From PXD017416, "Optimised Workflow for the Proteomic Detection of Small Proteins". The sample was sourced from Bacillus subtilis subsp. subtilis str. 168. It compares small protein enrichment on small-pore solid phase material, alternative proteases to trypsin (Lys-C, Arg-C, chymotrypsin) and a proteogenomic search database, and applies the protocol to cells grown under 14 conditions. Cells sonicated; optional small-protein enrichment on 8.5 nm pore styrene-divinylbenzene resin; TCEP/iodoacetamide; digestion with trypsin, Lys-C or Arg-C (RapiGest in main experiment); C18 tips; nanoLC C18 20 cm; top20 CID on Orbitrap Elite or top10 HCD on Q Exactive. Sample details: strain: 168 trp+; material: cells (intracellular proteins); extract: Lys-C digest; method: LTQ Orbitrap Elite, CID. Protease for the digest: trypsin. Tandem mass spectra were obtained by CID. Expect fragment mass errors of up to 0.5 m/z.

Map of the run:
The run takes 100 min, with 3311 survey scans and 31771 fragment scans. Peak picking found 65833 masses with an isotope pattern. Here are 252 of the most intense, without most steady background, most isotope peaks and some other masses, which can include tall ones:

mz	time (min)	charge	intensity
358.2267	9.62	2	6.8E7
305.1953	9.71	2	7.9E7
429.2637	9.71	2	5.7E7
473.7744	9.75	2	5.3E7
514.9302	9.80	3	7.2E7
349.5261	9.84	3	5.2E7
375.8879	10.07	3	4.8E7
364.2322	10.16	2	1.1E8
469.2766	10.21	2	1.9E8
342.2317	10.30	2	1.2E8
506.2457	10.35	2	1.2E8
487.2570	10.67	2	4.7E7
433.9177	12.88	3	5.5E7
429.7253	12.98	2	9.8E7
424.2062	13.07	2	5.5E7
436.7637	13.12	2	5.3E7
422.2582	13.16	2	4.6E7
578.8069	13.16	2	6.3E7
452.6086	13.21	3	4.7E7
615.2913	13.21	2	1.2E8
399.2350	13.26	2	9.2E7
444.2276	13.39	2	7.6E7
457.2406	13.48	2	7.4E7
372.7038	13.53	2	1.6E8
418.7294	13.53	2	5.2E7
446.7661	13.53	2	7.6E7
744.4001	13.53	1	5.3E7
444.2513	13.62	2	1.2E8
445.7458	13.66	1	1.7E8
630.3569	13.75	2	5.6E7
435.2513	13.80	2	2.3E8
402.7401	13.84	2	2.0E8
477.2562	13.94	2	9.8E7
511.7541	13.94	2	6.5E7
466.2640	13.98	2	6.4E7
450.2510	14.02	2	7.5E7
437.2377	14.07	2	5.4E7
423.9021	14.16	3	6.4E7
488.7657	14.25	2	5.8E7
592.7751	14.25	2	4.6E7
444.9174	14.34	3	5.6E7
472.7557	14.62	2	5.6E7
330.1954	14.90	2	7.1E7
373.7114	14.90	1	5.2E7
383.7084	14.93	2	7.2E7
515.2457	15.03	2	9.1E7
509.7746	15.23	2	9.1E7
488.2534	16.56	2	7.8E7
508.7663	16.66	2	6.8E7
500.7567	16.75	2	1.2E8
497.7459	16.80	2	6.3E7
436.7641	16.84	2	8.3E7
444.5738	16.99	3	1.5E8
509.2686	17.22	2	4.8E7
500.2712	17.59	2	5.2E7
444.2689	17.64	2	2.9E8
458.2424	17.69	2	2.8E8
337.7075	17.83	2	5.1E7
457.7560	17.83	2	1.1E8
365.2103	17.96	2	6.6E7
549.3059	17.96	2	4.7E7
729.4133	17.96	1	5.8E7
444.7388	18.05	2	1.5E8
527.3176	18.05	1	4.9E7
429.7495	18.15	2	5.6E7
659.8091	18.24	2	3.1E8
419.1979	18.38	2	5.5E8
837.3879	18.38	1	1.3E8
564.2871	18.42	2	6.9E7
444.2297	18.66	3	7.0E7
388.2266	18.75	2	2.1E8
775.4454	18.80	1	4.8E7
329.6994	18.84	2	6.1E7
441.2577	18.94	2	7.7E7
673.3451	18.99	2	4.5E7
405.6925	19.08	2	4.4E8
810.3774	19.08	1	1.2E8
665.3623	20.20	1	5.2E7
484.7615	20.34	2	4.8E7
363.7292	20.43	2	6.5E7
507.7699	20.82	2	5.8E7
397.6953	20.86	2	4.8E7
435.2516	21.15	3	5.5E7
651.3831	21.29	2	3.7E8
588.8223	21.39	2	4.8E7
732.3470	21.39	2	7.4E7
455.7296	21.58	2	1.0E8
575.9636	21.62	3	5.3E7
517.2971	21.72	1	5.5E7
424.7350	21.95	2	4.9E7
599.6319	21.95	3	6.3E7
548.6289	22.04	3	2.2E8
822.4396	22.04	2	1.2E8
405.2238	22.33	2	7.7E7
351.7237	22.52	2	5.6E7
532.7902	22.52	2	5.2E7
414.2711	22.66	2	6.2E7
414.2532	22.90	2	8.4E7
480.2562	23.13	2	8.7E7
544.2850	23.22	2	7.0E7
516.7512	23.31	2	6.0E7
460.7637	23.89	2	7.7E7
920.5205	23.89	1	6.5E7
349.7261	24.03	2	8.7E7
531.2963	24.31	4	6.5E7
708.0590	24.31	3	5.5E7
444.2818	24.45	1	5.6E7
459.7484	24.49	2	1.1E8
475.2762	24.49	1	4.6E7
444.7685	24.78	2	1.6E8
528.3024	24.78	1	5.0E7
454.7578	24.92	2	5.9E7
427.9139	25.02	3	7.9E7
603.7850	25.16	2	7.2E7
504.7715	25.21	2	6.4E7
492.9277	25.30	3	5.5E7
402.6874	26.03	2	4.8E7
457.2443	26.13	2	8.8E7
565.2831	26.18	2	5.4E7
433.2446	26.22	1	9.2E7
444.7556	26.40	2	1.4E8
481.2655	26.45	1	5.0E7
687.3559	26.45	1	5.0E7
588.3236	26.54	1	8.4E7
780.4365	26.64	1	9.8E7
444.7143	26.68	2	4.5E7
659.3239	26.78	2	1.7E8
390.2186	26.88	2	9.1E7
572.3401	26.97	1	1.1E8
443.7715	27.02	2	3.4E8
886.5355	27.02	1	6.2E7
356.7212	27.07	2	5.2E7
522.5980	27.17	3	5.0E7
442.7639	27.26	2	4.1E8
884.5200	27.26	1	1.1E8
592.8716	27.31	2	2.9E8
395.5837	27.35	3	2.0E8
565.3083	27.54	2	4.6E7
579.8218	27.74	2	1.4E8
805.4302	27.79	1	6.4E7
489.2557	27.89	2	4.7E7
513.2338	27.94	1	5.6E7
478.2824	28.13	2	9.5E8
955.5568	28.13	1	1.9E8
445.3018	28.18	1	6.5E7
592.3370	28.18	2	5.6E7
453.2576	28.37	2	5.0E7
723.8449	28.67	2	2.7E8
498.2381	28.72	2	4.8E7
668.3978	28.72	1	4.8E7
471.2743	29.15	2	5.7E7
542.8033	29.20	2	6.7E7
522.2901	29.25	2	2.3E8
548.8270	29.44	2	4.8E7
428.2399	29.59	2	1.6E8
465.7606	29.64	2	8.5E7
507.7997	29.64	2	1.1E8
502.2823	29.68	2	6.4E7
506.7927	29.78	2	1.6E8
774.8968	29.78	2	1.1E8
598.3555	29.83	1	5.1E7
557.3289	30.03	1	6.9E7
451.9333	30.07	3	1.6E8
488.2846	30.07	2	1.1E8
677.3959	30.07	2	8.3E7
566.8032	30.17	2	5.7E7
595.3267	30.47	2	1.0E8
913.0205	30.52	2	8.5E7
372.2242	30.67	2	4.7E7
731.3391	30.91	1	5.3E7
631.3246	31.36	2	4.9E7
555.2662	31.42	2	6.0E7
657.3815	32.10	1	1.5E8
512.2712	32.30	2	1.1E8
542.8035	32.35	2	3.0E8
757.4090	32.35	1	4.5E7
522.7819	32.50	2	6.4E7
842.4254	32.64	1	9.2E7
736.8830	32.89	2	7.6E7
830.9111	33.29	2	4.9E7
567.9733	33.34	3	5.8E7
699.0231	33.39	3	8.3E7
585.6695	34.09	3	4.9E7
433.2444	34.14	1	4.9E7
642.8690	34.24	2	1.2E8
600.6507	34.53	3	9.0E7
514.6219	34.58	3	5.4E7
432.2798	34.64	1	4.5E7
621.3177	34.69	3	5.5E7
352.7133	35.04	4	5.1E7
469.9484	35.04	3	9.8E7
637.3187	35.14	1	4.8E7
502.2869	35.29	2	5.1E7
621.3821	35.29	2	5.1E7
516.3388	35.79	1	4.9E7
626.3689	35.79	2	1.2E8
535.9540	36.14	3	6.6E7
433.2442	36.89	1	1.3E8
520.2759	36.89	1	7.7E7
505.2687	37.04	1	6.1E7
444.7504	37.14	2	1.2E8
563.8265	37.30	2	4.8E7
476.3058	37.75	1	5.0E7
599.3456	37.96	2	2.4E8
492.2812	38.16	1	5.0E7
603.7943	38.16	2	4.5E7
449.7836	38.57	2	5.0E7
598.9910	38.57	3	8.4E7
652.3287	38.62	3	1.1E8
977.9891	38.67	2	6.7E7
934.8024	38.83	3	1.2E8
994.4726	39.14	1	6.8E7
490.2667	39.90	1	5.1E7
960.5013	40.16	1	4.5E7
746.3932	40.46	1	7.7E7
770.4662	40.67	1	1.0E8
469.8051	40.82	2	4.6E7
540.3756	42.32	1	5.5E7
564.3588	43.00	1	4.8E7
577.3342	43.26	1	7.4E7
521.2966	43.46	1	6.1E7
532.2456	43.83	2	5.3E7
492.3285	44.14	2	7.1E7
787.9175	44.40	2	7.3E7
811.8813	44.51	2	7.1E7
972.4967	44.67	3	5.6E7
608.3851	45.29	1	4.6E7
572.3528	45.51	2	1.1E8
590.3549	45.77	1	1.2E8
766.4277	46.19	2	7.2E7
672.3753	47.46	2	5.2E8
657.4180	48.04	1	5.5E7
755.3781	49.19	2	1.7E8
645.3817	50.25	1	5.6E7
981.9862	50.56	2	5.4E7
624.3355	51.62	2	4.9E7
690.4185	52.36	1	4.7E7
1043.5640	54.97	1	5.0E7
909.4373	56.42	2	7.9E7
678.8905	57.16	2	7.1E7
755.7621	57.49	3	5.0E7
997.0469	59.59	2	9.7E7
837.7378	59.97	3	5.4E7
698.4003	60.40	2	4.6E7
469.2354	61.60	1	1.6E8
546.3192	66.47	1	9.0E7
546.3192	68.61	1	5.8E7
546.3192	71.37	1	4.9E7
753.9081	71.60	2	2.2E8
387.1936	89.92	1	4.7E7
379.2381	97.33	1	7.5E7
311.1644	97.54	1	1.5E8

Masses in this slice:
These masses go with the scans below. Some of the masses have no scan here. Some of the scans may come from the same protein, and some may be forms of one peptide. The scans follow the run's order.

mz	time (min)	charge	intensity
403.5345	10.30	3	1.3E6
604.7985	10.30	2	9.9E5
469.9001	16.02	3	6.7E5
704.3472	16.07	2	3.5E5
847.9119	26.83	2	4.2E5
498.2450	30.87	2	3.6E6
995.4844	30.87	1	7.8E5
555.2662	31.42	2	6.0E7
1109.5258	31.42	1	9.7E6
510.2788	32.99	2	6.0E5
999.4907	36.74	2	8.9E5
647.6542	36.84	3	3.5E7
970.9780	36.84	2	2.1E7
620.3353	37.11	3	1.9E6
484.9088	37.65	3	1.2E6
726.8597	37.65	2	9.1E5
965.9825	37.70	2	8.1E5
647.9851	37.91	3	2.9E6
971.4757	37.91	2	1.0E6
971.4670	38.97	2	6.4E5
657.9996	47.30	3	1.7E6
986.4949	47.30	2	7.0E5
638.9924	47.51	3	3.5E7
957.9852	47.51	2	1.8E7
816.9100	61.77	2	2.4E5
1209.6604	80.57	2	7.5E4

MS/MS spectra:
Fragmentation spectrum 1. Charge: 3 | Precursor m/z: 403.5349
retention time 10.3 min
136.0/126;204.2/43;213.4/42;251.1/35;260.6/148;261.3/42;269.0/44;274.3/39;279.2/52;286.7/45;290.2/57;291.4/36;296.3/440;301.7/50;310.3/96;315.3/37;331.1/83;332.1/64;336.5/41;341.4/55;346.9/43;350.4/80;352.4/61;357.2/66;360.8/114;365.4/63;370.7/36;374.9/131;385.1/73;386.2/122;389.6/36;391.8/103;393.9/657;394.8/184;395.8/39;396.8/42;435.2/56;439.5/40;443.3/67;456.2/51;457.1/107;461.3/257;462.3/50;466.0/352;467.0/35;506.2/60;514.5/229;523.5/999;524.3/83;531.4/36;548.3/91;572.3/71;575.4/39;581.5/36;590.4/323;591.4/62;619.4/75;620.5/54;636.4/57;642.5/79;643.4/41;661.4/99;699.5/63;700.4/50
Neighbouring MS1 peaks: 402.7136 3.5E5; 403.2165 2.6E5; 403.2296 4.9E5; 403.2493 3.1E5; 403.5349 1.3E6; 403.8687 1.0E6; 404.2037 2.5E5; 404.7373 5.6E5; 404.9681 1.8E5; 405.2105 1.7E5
Candidate: YDRIAEEQGK (99%)
Annotated peaks:
136.0 → Imm-Y
204.2 → y2
279.2 → b2
310.3 → b5 2+
331.1 → y6 2+
374.9 → b6 2+
435.2 → b3
461.3 → y4
462.3 → y4 isotope
466.0 → y8 2+
514.5 → y9-H2O 2+
523.5 → y9 2+
548.3 → b4
590.4 → y5
591.4 → y5 isotope
619.4 → b5
661.4 → y6

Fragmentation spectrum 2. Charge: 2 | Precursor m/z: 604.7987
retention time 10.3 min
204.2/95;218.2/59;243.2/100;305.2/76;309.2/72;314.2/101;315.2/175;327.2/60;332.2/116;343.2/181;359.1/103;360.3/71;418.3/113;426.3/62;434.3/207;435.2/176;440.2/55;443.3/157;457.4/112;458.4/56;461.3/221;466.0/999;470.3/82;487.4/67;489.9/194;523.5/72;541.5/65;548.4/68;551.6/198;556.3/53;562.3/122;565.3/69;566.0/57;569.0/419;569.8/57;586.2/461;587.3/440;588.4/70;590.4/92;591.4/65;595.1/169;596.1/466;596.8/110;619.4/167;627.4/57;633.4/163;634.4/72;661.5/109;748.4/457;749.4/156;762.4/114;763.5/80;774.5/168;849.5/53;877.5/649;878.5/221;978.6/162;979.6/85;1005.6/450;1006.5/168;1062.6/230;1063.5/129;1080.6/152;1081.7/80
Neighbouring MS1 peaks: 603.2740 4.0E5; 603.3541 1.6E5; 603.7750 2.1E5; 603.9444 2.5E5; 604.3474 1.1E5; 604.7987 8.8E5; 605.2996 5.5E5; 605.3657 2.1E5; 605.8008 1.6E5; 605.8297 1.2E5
Same neutral mass as scan 1, at another charge and at about the same time. Recurring here: that scan's b4, b5, y2, y4, y5, y6, y8 2+ and y9 2+.
Candidate: YDRIAEEQGK (99%)
Annotated peaks:
204.2 → y2
314.2 → y3-H2O
315.2 → y3-NH3
332.2 → y3
418.3 → b3-NH3
435.2 → b3
443.3 → y4-H2O
461.3 → y4
466.0 → y8 2+
523.5 → y9 2+
548.4 → b4
590.4 → y5
596.1 → parent-H2O 2+
619.4 → b5
661.5 → y6
748.4 → b6
749.4 → b6 isotope
774.5 → y7
849.5 → a7
877.5 → b7
878.5 → b7 isotope
1005.6 → b8
1006.5 → b8 isotope
1062.6 → b9
1063.5 → b9 isotope

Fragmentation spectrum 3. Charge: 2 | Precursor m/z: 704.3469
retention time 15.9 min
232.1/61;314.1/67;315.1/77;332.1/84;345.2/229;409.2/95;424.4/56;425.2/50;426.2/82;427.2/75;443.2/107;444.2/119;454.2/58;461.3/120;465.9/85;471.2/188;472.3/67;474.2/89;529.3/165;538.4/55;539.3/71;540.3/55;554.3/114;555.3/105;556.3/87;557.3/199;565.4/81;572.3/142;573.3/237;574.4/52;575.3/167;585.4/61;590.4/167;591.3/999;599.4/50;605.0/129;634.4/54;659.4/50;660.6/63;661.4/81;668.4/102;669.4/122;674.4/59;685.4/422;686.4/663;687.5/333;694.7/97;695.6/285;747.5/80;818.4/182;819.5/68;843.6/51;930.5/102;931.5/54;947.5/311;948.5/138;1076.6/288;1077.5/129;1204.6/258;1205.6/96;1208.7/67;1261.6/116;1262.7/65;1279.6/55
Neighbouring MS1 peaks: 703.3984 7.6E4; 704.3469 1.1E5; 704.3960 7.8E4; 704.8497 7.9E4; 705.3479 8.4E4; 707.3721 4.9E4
Relative to scan 1, the neutral mass is about 199.10 Da heavier. Shared peaks include scan 1's y4, y5 and y6. Moved by the same mass: that scan's b3 to 634.4 (b5 here), b4 to 747.5 (b6 here), b5 to 818.4 (b7 here).
Candidate: AQYDRIAEEQGK (99%)
Annotated peaks:
314.1 → y3-H2O
315.1 → y3-NH3
332.1 → y3
345.2 → b3-H2O
443.2 → y4-H2O
444.2 → y4-NH3
461.3 → y4
572.3 → y5-H2O
573.3 → y5-NH3
574.4 → y5-NH3 isotope
590.4 → y5
605.0 → y10 2+
634.4 → b5
661.4 → y6
695.6 → parent-H2O 2+
747.5 → b6
818.4 → b7
819.5 → b7 isotope
930.5 → y8
931.5 → y8 isotope
947.5 → b8
948.5 → b8 isotope
1076.6 → b9
1077.5 → b9 isotope
1204.6 → b10
1205.6 → b10 isotope
1208.7 → y10
1261.6 → b11
1262.7 → b11 isotope

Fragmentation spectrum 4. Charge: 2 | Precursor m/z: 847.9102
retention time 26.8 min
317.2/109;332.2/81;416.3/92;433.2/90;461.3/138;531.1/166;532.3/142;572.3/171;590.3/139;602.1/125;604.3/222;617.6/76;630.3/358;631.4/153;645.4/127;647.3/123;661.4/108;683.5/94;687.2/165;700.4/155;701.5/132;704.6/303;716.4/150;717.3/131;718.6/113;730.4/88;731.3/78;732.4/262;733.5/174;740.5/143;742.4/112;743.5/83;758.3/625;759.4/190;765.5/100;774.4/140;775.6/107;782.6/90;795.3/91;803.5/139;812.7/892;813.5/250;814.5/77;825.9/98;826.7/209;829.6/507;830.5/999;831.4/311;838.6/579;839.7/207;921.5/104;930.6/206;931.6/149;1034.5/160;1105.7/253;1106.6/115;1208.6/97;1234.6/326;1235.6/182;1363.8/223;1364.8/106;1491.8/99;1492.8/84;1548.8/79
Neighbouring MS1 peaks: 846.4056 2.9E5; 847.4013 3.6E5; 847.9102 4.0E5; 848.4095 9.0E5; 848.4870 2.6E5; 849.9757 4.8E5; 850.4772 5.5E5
Against scan 3, this peptide measures about 287.13 Da heavier. The peaks in common include scan 3's y3, y4, y5, y6, y8 and y10. Moved by the same mass: scan 3's b5 to 921.5 (b7 here), b6 to 1034.5 (b8 here), b7 to 1105.7 (b9 here), b8 to 1234.6 (b10 here), b9 to 1363.8 (b11 here).
Candidate: TWAQYDRIAEEQGK (99%)
Annotated peaks:
332.2 → y3
461.3 → y4
572.3 → y5-H2O
590.3 → y5
661.4 → y6
704.6 → y12 2+
765.5 → b6
774.4 → y7
838.6 → parent-H2O 2+
921.5 → b7
930.6 → y8
931.6 → y8 isotope
1034.5 → b8
1105.7 → b9
1106.6 → b9 isotope
1208.6 → y10
1234.6 → b10
1235.6 → b10 isotope
1363.8 → b11
1364.8 → b11 isotope
1491.8 → b12
1492.8 → b12 isotope
1548.8 → b13

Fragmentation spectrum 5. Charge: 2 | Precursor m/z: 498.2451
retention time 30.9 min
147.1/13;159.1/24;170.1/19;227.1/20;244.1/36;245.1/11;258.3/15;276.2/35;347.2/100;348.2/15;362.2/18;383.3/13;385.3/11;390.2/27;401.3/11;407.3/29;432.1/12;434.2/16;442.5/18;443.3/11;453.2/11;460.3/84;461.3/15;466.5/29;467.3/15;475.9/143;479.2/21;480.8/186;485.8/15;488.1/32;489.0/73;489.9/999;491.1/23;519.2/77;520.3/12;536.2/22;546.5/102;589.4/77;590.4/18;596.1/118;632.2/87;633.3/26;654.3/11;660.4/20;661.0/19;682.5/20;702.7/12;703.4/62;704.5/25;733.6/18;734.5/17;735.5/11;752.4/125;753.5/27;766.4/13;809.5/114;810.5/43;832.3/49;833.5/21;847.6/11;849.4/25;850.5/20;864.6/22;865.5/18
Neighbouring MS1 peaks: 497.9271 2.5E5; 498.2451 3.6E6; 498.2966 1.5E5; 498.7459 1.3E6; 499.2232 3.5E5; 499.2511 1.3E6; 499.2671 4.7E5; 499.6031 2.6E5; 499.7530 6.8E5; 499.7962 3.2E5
Candidate: WGYELAEK (99%)
Annotated peaks:
227.1 → b2-NH3
244.1 → b2
276.2 → y2
347.2 → y3
390.2 → b3-NH3
407.3 → b3
460.3 → y4
461.3 → y4 isotope
536.2 → b4
589.4 → y5
590.4 → y5 isotope
703.4 → b6-NH3
704.5 → b6-NH3 isotope
752.4 → y6
753.5 → y6 isotope
809.5 → y7
810.5 → y7 isotope
849.4 → b7

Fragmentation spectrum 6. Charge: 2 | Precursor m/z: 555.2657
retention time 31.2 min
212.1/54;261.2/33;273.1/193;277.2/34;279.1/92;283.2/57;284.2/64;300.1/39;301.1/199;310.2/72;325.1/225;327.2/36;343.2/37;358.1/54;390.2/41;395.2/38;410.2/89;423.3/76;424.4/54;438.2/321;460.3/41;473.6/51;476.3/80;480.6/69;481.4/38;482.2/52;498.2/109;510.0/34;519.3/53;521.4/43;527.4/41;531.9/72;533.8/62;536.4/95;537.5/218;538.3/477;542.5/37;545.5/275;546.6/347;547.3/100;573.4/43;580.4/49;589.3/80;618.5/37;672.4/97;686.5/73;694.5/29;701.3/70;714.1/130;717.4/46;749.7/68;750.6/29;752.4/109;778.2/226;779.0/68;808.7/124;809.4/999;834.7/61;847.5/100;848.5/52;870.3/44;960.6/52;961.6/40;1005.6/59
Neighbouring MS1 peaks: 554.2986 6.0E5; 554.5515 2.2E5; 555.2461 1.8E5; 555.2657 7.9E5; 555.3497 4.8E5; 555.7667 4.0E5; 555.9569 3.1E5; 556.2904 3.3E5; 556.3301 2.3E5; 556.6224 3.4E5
Relative to scan 5, the neutral mass is about 114.04 Da heavier. The peaks in common include that scan's y4, y5, y6 and y7. Moved by the same mass: that scan's b2 to 358.1 (b3 here), b3 to 521.4 (b4 here).
Candidate: NWGYELAEK (99%)
Annotated peaks:
273.1 → a2
283.2 → b2-H2O
284.2 → b2-NH3
301.1 → b2
358.1 → b3
460.3 → y4
498.2 → y8 2+
521.4 → b4
546.6 → parent-H2O 2+
589.3 → y5
752.4 → y6
809.4 → y7

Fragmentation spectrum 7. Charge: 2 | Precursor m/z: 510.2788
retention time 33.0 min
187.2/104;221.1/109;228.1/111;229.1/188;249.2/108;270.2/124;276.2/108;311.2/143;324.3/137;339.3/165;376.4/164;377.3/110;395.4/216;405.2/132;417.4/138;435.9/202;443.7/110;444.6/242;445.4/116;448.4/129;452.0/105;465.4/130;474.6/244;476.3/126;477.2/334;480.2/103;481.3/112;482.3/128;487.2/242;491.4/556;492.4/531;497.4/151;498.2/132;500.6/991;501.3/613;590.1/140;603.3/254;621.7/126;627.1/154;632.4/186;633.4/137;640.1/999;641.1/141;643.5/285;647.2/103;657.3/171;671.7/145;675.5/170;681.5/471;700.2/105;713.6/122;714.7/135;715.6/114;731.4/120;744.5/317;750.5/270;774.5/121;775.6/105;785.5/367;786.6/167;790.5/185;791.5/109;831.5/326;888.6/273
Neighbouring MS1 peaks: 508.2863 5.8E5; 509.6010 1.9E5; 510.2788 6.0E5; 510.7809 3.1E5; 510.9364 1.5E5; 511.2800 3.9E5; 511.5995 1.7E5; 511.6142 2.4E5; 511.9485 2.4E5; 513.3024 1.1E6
Candidate: IRFPETSGI (98%)
Annotated peaks:
270.2 → b2
276.2 → y3
377.3 → y4
417.4 → b3
497.4 → b4-NH3
603.3 → y6
643.5 → b5
744.5 → b6
750.5 → y7
831.5 → b7
888.6 → b8

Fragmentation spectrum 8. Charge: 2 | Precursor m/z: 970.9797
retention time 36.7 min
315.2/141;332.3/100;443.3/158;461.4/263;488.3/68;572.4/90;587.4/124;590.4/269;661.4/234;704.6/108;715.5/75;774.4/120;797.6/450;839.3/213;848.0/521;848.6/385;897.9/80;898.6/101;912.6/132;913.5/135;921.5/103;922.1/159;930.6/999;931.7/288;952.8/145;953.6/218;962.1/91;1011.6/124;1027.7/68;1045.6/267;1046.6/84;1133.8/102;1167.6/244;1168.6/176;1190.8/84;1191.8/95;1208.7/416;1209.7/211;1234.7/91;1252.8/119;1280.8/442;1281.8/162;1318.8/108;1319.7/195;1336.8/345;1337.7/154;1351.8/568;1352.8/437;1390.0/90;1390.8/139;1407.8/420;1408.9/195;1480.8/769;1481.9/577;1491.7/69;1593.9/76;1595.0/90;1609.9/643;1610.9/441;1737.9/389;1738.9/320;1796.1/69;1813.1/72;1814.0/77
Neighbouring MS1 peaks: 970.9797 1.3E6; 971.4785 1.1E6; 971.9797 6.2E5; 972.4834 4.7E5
Compared with scan 4, the neutral mass is about 246.14 Da heavier. Shared peaks include scan 4's y3, y4, y5, y6, y7, y8, y10 and y12 2+. Moved by the same mass: that scan's b6 to 1011.6 (b8 here), b7 to 1167.6 (b9 here), b8 to 1280.8 (b10 here), b9 to 1351.8 (b11 here), b10 to 1480.8 (b12 here).
Candidate: VFTWAQYDRIAEEQGK (99%)
Annotated peaks:
315.2 → y3-NH3
332.3 → y3
443.3 → y4-H2O
461.4 → y4
572.4 → y5-H2O
587.4 → b5-H2O
590.4 → y5
661.4 → y6
704.6 → y12 2+
715.5 → b6-H2O
774.4 → y7
797.6 → y13 2+
848.0 → y14 2+
912.6 → y8-H2O or y15-H2O 2+
921.5 → y15 2+
930.6 → y8
931.7 → y8 isotope
962.1 → parent-H2O 2+
1011.6 → b8
1027.7 → y9-H2O
1045.6 → y9
1046.6 → y9 isotope
1167.6 → b9
1168.6 → b9 isotope
1190.8 → y10-H2O
1191.8 → y10-NH3
1208.7 → y10
1209.7 → y10 isotope
1252.8 → a10
1280.8 → b10
1281.8 → b10 isotope
1318.8 → y11-H2O
1319.7 → y11-NH3
1336.8 → y11
1337.7 → y11 isotope
1351.8 → b11
1352.8 → b11 isotope
1390.8 → y12-NH3
1407.8 → y12
1408.9 → y12 isotope
1480.8 → b12
1481.9 → b12 isotope
1593.9 → y13
1595.0 → y13 isotope
1609.9 → b13
1610.9 → b13 isotope
1737.9 → b14
1738.9 → b14 isotope

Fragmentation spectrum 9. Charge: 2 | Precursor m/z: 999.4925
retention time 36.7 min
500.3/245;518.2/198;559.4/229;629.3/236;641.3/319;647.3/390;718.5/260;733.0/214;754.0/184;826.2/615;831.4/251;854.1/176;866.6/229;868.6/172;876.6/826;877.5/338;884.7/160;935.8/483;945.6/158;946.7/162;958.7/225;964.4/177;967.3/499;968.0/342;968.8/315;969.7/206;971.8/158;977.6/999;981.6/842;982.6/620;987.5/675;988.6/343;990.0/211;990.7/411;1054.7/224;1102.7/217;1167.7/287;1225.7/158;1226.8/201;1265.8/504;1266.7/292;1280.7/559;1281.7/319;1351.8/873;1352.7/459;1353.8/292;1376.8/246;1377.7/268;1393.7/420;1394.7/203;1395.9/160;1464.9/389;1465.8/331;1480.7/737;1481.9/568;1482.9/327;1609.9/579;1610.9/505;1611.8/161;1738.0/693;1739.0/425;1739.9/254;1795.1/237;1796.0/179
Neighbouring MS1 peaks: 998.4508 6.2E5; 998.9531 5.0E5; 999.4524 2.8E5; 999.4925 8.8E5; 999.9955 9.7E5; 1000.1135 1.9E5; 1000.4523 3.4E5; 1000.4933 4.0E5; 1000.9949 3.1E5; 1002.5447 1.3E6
Candidate: no reliable match

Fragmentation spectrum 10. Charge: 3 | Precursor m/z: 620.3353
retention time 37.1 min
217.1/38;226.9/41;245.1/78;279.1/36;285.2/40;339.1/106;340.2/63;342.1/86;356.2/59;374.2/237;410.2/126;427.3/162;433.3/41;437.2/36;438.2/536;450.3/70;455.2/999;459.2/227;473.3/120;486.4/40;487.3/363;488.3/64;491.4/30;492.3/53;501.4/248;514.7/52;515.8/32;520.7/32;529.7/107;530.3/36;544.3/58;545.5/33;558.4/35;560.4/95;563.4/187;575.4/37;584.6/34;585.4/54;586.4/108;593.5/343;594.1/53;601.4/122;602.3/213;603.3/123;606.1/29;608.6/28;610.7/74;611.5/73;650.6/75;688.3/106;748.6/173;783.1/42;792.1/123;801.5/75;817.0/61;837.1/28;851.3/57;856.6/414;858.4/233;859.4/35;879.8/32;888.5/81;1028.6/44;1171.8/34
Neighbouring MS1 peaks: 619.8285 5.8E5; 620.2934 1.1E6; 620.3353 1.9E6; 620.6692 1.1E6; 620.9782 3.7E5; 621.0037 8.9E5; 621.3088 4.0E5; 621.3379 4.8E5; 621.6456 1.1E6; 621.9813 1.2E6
Candidate: IRFPETSGIGIKPVSEE (99%)
Annotated peaks:
501.4 → b9 2+
514.7 → y10 2+
529.7 → b10 2+
558.4 → y11 2+
560.4 → y5
586.4 → b11 2+
650.6 → b12 2+
688.3 → y6
748.6 → b14 2+
792.1 → b15 2+
801.5 → y7
856.6 → b16 2+
858.4 → y8
859.4 → y8 isotope
888.5 → b8
1028.6 → y10
1171.8 → b11

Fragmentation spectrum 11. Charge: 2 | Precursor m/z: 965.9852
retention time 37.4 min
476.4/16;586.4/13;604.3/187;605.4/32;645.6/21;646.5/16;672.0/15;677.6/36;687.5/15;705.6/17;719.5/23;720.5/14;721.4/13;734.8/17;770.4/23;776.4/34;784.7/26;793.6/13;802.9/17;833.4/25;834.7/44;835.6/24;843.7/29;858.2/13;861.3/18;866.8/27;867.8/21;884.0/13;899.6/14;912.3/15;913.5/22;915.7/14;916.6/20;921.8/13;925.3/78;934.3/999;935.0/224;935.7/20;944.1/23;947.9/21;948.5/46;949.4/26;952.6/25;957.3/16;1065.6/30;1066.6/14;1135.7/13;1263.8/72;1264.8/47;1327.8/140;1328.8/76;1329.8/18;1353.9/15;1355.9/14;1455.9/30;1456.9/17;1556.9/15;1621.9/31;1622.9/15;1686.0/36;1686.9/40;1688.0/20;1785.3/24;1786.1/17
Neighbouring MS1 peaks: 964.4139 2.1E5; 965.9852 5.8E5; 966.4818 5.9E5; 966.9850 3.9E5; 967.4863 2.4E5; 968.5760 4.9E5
Candidate: VVTYDFARLM(ox)DGATEVK (99%)
Annotated peaks:
604.3 → y6 or y11 2+
677.6 → y12 2+
719.5 → y7
720.5 → y7 isotope
843.7 → b15 2+
935.7 → b8-NH3
952.6 → b8
1065.6 → b9
1066.6 → b9 isotope
1327.8 → b11
1328.8 → b11 isotope
1455.9 → b13
1456.9 → b13 isotope
1686.0 → b15
1686.9 → b15 isotope

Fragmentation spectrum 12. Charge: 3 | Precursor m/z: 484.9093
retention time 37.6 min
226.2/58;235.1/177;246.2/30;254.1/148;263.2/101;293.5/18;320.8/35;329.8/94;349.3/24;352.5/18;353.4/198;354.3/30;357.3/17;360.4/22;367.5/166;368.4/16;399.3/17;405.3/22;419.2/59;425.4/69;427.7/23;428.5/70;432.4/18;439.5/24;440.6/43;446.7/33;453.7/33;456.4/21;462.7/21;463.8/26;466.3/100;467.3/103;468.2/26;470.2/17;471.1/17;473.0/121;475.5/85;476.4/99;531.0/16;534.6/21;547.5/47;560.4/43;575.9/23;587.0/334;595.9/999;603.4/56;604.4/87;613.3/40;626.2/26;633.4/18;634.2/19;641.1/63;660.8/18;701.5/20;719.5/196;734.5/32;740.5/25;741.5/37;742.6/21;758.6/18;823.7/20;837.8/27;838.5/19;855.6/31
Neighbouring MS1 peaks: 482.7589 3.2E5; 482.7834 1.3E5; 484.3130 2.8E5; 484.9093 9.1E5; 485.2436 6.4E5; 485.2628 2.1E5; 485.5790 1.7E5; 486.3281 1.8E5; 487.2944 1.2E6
Candidate: DFARLMDGATEVK (99%)
Annotated peaks:
263.2 → b2
360.4 → y7 2+
425.4 → b7 2+
476.4 → y4
547.5 → y5
560.4 → y10 2+
587.0 → y11-H2O 2+
595.9 → y11 2+
603.4 → b5
604.4 → y6
719.5 → y7
734.5 → b6

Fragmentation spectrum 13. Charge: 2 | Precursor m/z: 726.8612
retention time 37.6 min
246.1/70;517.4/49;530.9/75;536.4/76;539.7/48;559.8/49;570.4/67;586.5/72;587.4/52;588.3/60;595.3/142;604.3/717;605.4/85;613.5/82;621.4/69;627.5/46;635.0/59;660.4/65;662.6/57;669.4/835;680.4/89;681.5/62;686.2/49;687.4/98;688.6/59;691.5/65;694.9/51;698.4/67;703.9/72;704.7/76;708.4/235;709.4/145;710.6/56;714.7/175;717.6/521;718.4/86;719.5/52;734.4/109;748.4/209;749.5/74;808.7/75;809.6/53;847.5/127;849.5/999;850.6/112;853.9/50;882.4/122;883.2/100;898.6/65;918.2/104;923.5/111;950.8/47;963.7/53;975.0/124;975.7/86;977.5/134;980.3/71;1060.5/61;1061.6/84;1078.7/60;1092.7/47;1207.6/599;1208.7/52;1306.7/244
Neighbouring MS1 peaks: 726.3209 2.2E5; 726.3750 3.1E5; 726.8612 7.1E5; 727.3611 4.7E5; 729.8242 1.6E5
Relative to scan 11, the neutral mass is about 478.25 Da lighter. Shifted by that mass: scan 11's b11 to 849.5 (b7 here), b13 to 977.5 (b9 here), b15 to 1207.6 (b11 here).
Candidate: DFARLMDGATEVK (99%)
Annotated peaks:
604.3 → y6
605.4 → y6 isotope
669.4 → y12 2+
717.6 → parent-H2O 2+
734.4 → b6
849.5 → b7
963.7 → y9
977.5 → b9
1060.5 → b10-H2O
1061.6 → b10-NH3
1078.7 → b10
1207.6 → b11
1208.7 → b11 isotope
1306.7 → b12

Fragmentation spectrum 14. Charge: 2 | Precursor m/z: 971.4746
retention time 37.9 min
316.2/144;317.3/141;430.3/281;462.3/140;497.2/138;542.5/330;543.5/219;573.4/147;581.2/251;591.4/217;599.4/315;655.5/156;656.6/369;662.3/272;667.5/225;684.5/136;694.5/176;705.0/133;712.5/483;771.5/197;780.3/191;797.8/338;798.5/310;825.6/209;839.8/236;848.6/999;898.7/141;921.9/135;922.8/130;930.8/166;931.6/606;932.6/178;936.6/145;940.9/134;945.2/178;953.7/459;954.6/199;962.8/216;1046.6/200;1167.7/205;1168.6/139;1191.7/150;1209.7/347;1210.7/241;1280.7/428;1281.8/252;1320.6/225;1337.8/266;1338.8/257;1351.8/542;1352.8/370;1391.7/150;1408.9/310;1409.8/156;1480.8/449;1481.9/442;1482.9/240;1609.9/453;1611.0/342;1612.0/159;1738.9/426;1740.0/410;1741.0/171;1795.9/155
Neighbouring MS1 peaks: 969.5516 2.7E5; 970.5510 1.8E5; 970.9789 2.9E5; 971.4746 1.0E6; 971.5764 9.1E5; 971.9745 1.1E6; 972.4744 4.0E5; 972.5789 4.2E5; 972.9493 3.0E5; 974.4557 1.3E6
Candidate: VFTWAQYDRIAEEEGK (99%)
Annotated peaks:
316.2 → y3-NH3
462.3 → y4
573.4 → y5-H2O
591.4 → y5
662.3 → y6
705.0 → y12 2+
848.6 → y14 2+
898.7 → b15 2+
931.6 → y8
932.6 → y8 isotope
962.8 → parent-H2O 2+
1046.6 → y9
1167.7 → b9
1168.6 → b9 isotope
1191.7 → y10-H2O
1209.7 → y10
1210.7 → y10 isotope
1280.7 → b10
1281.8 → b10 isotope
1320.6 → y11-NH3
1337.8 → y11
1338.8 → y11 isotope
1351.8 → b11
1352.8 → b11 isotope
1391.7 → y12-NH3
1408.9 → y12
1409.8 → y12 isotope
1480.8 → b12
1481.9 → b12 isotope
1609.9 → b13
1611.0 → b13 isotope
1738.9 → b14
1740.0 → b14 isotope
1795.9 → b15

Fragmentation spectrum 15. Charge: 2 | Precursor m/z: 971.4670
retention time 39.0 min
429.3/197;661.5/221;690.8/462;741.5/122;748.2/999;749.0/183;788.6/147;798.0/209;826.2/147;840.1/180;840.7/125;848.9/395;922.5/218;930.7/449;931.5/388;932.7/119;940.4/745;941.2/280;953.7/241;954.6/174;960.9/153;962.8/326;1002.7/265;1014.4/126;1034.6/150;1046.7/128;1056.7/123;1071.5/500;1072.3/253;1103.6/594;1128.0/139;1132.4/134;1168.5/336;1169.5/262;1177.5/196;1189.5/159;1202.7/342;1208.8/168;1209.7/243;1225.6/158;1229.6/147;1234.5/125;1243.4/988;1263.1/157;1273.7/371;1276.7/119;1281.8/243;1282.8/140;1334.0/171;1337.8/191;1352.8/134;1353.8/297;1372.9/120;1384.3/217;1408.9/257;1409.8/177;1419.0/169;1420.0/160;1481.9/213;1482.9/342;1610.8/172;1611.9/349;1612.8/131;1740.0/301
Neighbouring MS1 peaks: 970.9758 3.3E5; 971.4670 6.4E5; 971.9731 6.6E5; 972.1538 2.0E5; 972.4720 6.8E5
Compared with scan 8, this peptide measures about 0.97 Da heavier. Shared peaks include that scan's y6, y8, y10 and y13 2+.
Candidate: VFTWAQ(deam)YDRIAEEQGK (75%); VFTWAQYDR(cit)IAEEQGK (10%); something else (15%)
Annotated peaks under the best match:
661.5 → y6
741.5 → b12 2+
798.0 → y13 2+
848.9 → y14 2+
930.7 → y8
962.8 → parent-H2O 2+
1168.5 → b9
1169.5 → b9 isotope
1208.8 → y10
1281.8 → b10
1282.8 → b10 isotope
1337.8 → y11
1352.8 → b11
1408.9 → y12
1409.8 → y12 isotope
1481.9 → b12
1610.8 → b13

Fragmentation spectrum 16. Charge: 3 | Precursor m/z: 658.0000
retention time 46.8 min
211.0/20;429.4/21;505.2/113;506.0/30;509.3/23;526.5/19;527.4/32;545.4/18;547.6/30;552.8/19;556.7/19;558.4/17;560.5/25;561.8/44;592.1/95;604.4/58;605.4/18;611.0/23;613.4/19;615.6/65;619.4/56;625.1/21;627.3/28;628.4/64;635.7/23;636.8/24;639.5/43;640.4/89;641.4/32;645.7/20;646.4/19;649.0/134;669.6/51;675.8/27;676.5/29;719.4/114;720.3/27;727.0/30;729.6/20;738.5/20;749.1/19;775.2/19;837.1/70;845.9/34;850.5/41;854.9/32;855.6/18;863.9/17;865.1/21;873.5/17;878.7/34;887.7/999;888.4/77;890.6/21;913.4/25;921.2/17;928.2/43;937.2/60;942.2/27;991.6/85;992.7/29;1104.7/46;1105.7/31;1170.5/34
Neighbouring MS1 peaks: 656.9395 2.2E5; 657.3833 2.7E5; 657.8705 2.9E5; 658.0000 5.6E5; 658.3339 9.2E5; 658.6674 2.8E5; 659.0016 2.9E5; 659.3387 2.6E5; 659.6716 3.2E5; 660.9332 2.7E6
Compared with scan 12, the neutral mass is about 519.27 Da heavier. Shared peaks include that scan's y6, y7 and y10 2+.
Candidate: VVTYD(cam)FARLMDGATEVK (65%); something else (35%)
Annotated peaks:
505.2 → b8 2+
560.5 → y10 2+
561.8 → b9 2+
592.1 → y15 3+
604.4 → y6
605.4 → y6 isotope
627.3 → b10 2+
669.6 → y12 2+
719.4 → y7
720.3 → y7 isotope
837.1 → y14 2+
850.5 → y8
887.7 → y15 2+
913.4 → b16 2+
937.2 → y16 2+
991.6 → b8-H2O
992.7 → b8-H2O isotope
1104.7 → b9-H2O

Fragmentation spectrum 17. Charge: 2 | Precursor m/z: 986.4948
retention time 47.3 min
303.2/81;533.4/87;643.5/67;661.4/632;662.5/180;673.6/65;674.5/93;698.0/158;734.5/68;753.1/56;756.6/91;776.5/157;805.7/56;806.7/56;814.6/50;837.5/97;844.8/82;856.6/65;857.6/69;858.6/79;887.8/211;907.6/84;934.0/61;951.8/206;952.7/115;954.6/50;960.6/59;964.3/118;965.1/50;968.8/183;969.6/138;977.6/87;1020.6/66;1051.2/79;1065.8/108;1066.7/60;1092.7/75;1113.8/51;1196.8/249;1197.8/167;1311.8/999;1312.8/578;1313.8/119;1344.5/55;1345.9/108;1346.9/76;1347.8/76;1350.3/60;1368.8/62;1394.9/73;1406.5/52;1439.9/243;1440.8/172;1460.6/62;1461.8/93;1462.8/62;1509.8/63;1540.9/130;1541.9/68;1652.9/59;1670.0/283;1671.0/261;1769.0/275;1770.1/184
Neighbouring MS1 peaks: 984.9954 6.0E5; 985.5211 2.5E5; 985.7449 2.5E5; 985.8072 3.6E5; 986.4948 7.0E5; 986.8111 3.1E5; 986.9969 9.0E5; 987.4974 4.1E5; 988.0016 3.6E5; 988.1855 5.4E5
Candidate: unassigned

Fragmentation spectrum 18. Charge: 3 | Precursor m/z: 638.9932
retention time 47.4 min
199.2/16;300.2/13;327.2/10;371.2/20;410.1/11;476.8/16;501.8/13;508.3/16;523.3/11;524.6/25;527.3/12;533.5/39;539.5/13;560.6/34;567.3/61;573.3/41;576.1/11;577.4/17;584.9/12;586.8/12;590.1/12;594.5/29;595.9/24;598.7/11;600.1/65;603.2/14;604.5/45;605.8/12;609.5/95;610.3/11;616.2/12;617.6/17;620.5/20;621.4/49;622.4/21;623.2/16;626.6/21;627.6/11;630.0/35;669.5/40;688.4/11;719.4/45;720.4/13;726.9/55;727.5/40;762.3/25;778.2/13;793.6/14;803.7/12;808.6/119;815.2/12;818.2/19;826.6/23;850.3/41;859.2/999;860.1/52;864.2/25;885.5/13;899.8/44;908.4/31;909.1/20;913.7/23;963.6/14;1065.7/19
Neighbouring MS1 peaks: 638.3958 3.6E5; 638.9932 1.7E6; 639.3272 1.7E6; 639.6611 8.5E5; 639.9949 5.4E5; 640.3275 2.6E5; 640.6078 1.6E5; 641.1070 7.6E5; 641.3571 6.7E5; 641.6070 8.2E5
Relative to scan 12, this peptide measures about 462.25 Da heavier. The peaks in common include scan 12's y6, y7 and y11 2+.
Candidate: VVTYDFARLMDGATEVK (99%)
Annotated peaks:
595.9 → y11 2+
604.5 → y6
669.5 → y12 2+
719.4 → y7
720.4 → y7 isotope
726.9 → y13 2+
808.6 → y14 2+
859.2 → y15 2+
908.4 → y16 2+

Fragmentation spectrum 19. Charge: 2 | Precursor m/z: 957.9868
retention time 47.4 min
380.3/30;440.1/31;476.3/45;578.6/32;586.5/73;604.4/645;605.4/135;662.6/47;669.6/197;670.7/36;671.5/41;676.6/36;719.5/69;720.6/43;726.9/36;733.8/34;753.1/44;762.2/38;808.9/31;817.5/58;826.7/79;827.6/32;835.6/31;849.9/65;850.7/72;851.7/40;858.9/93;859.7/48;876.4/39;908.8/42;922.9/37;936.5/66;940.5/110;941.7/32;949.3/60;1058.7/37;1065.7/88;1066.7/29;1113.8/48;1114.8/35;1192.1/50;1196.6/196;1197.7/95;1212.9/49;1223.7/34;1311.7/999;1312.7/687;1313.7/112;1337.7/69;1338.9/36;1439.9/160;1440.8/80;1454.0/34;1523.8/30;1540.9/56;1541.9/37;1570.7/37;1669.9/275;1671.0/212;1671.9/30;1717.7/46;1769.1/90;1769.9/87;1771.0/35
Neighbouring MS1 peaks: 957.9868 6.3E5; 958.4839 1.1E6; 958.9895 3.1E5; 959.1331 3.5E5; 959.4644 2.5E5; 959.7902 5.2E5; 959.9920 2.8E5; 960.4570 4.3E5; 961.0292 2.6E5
Same neutral mass as scan 18, in a different charge state and at about the same time. The peaks in common include that scan's y6, y7, y12 2+ and y15 2+.
Candidate: VVTYDFARLMDGATEVK (99%)
Annotated peaks:
476.3 → y4
578.6 → b5
586.5 → y6-H2O
604.4 → y6
605.4 → y6 isotope
669.6 → y12 2+
719.5 → y7
858.9 → y15 2+
949.3 → parent-H2O 2+
1065.7 → b9
1066.7 → b9 isotope
1196.6 → b10
1197.7 → b10 isotope
1311.7 → b11
1312.7 → b11 isotope
1337.7 → y12
1439.9 → b13
1440.8 → b13 isotope
1523.8 → b14-NH3
1540.9 → b14
1541.9 → b14 isotope
1669.9 → b15
1671.0 → b15 isotope
1769.1 → b16
1769.9 → b16 isotope

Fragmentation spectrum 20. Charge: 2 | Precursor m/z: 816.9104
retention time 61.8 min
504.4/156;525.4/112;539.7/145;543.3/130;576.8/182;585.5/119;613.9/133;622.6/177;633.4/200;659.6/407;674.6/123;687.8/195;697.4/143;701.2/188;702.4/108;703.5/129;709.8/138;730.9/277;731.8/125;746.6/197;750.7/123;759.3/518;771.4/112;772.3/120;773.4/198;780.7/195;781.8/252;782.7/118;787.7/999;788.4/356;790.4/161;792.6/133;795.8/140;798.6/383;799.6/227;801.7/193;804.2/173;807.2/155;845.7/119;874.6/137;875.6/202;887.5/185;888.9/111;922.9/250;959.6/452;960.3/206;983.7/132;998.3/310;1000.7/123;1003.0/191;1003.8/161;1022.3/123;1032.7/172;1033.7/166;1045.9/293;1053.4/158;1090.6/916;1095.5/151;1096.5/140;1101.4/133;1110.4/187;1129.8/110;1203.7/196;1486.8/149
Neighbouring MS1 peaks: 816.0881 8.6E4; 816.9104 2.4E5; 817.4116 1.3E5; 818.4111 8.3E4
Candidate: DVNTLMNVLEEEVK (99%)
Annotated peaks:
504.4 → y4
525.4 → b5-H2O
543.3 → b5
633.4 → y5
746.6 → y6
759.3 → y13 2+
771.4 → b7-NH3
788.4 → b7
887.5 → b8
959.6 → y8
983.7 → b9-NH3
1000.7 → b9
1090.6 → y9
1129.8 → b10
1203.7 → y10
1486.8 → b13

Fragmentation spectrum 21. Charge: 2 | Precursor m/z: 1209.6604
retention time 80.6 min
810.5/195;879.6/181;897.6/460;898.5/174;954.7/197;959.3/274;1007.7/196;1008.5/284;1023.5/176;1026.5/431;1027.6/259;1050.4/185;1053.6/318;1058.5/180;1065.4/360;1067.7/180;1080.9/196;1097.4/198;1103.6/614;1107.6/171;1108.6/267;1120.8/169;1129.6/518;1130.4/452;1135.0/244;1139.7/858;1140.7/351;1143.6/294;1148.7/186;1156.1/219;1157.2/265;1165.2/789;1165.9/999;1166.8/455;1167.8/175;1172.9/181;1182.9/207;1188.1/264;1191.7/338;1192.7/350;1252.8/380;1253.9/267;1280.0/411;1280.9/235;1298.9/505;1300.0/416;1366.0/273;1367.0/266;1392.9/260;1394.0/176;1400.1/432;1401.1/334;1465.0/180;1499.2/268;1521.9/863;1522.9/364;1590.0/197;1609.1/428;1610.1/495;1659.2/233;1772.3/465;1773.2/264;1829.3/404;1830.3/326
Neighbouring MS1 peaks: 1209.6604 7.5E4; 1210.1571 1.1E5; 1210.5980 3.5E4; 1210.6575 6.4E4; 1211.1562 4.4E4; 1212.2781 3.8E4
Candidate: VNPSSVILSGVLLLEHLGWNEAA (99%)
Annotated peaks:
810.5 → b8
879.6 → b9-H2O or y8-H2O
897.6 → y8 or b9
954.7 → b10
1008.5 → y9-H2O or b19 2+
1026.5 → y9
1027.6 → y9 isotope
1053.6 → b11
1065.4 → b20 2+
1103.6 → y21 2+
1139.7 → y10
1140.7 → y10 isotope
1148.7 → b12-H2O
1252.8 → y11
1253.9 → y11 isotope
1280.0 → b13
1280.9 → b13 isotope
1366.0 → y12
1367.0 → y12 isotope
1392.9 → b14
1394.0 → b14 isotope
1465.0 → y13
1521.9 → y14
1522.9 → y14 isotope
1609.1 → y15
1610.1 → y15 isotope
1659.2 → b16
1772.3 → b17
1773.2 → b17 isotope
1829.3 → b18
1830.3 → b18 isotope

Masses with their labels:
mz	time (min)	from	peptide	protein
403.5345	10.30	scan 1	YDRIAEEQGK	icd
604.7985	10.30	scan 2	YDRIAEEQGK	icd
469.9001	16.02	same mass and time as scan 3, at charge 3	AQYDRIAEEQGK	icd
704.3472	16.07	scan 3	AQYDRIAEEQGK	icd
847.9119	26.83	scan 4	TWAQYDRIAEEQGK	icd
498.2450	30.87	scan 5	WGYELAEK	icd
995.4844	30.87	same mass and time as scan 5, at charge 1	WGYELAEK	icd
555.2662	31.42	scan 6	NWGYELAEK	icd
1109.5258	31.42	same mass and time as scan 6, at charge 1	NWGYELAEK	icd
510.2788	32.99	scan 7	IRFPETSGI	icd
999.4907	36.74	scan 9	no label	-
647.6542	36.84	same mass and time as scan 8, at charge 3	VFTWAQYDRIAEEQGK	icd
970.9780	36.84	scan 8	VFTWAQYDRIAEEQGK	icd
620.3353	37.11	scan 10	IRFPETSGIGIKPVSEE	icd
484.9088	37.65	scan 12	DFARLMDGATEVK	icd
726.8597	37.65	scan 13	DFARLMDGATEVK	icd
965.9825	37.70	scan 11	VVTYDFARLM(ox)DGATEVK	icd
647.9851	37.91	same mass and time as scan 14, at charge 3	VFTWAQYDRIAEEEGK	icd (or a close relative)
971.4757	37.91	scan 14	VFTWAQYDRIAEEEGK	icd (or a close relative)
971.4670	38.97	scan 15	VFTWAQ(deam)YDRIAEEQGK (site uncertain)	icd
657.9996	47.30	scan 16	VVTYD(cam)FARLMDGATEVK (uncertain)	icd, if the peptide is right
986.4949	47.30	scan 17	no label	-
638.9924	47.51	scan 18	VVTYDFARLMDGATEVK	icd
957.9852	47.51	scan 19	VVTYDFARLMDGATEVK	icd
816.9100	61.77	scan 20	DVNTLMNVLEEEVK	trpB
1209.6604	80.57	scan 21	VNPSSVILSGVLLLEHLGWNEAA	icd

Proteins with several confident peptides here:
- Scans 1, 2, 3, 4, 5, 6, 7, 8, 10, 11, 12, 13, 14, 15, 18, 19 and 21: 12 peptides of Isocitrate dehydrogenase [NADP] (icd, P39126). These scans cover residues 179-195, 234-242, 248-263, 357-379 and 394-410 of its 423 residues. 1 of the peptides could also come from a close relative. Scan 16 may belong here too.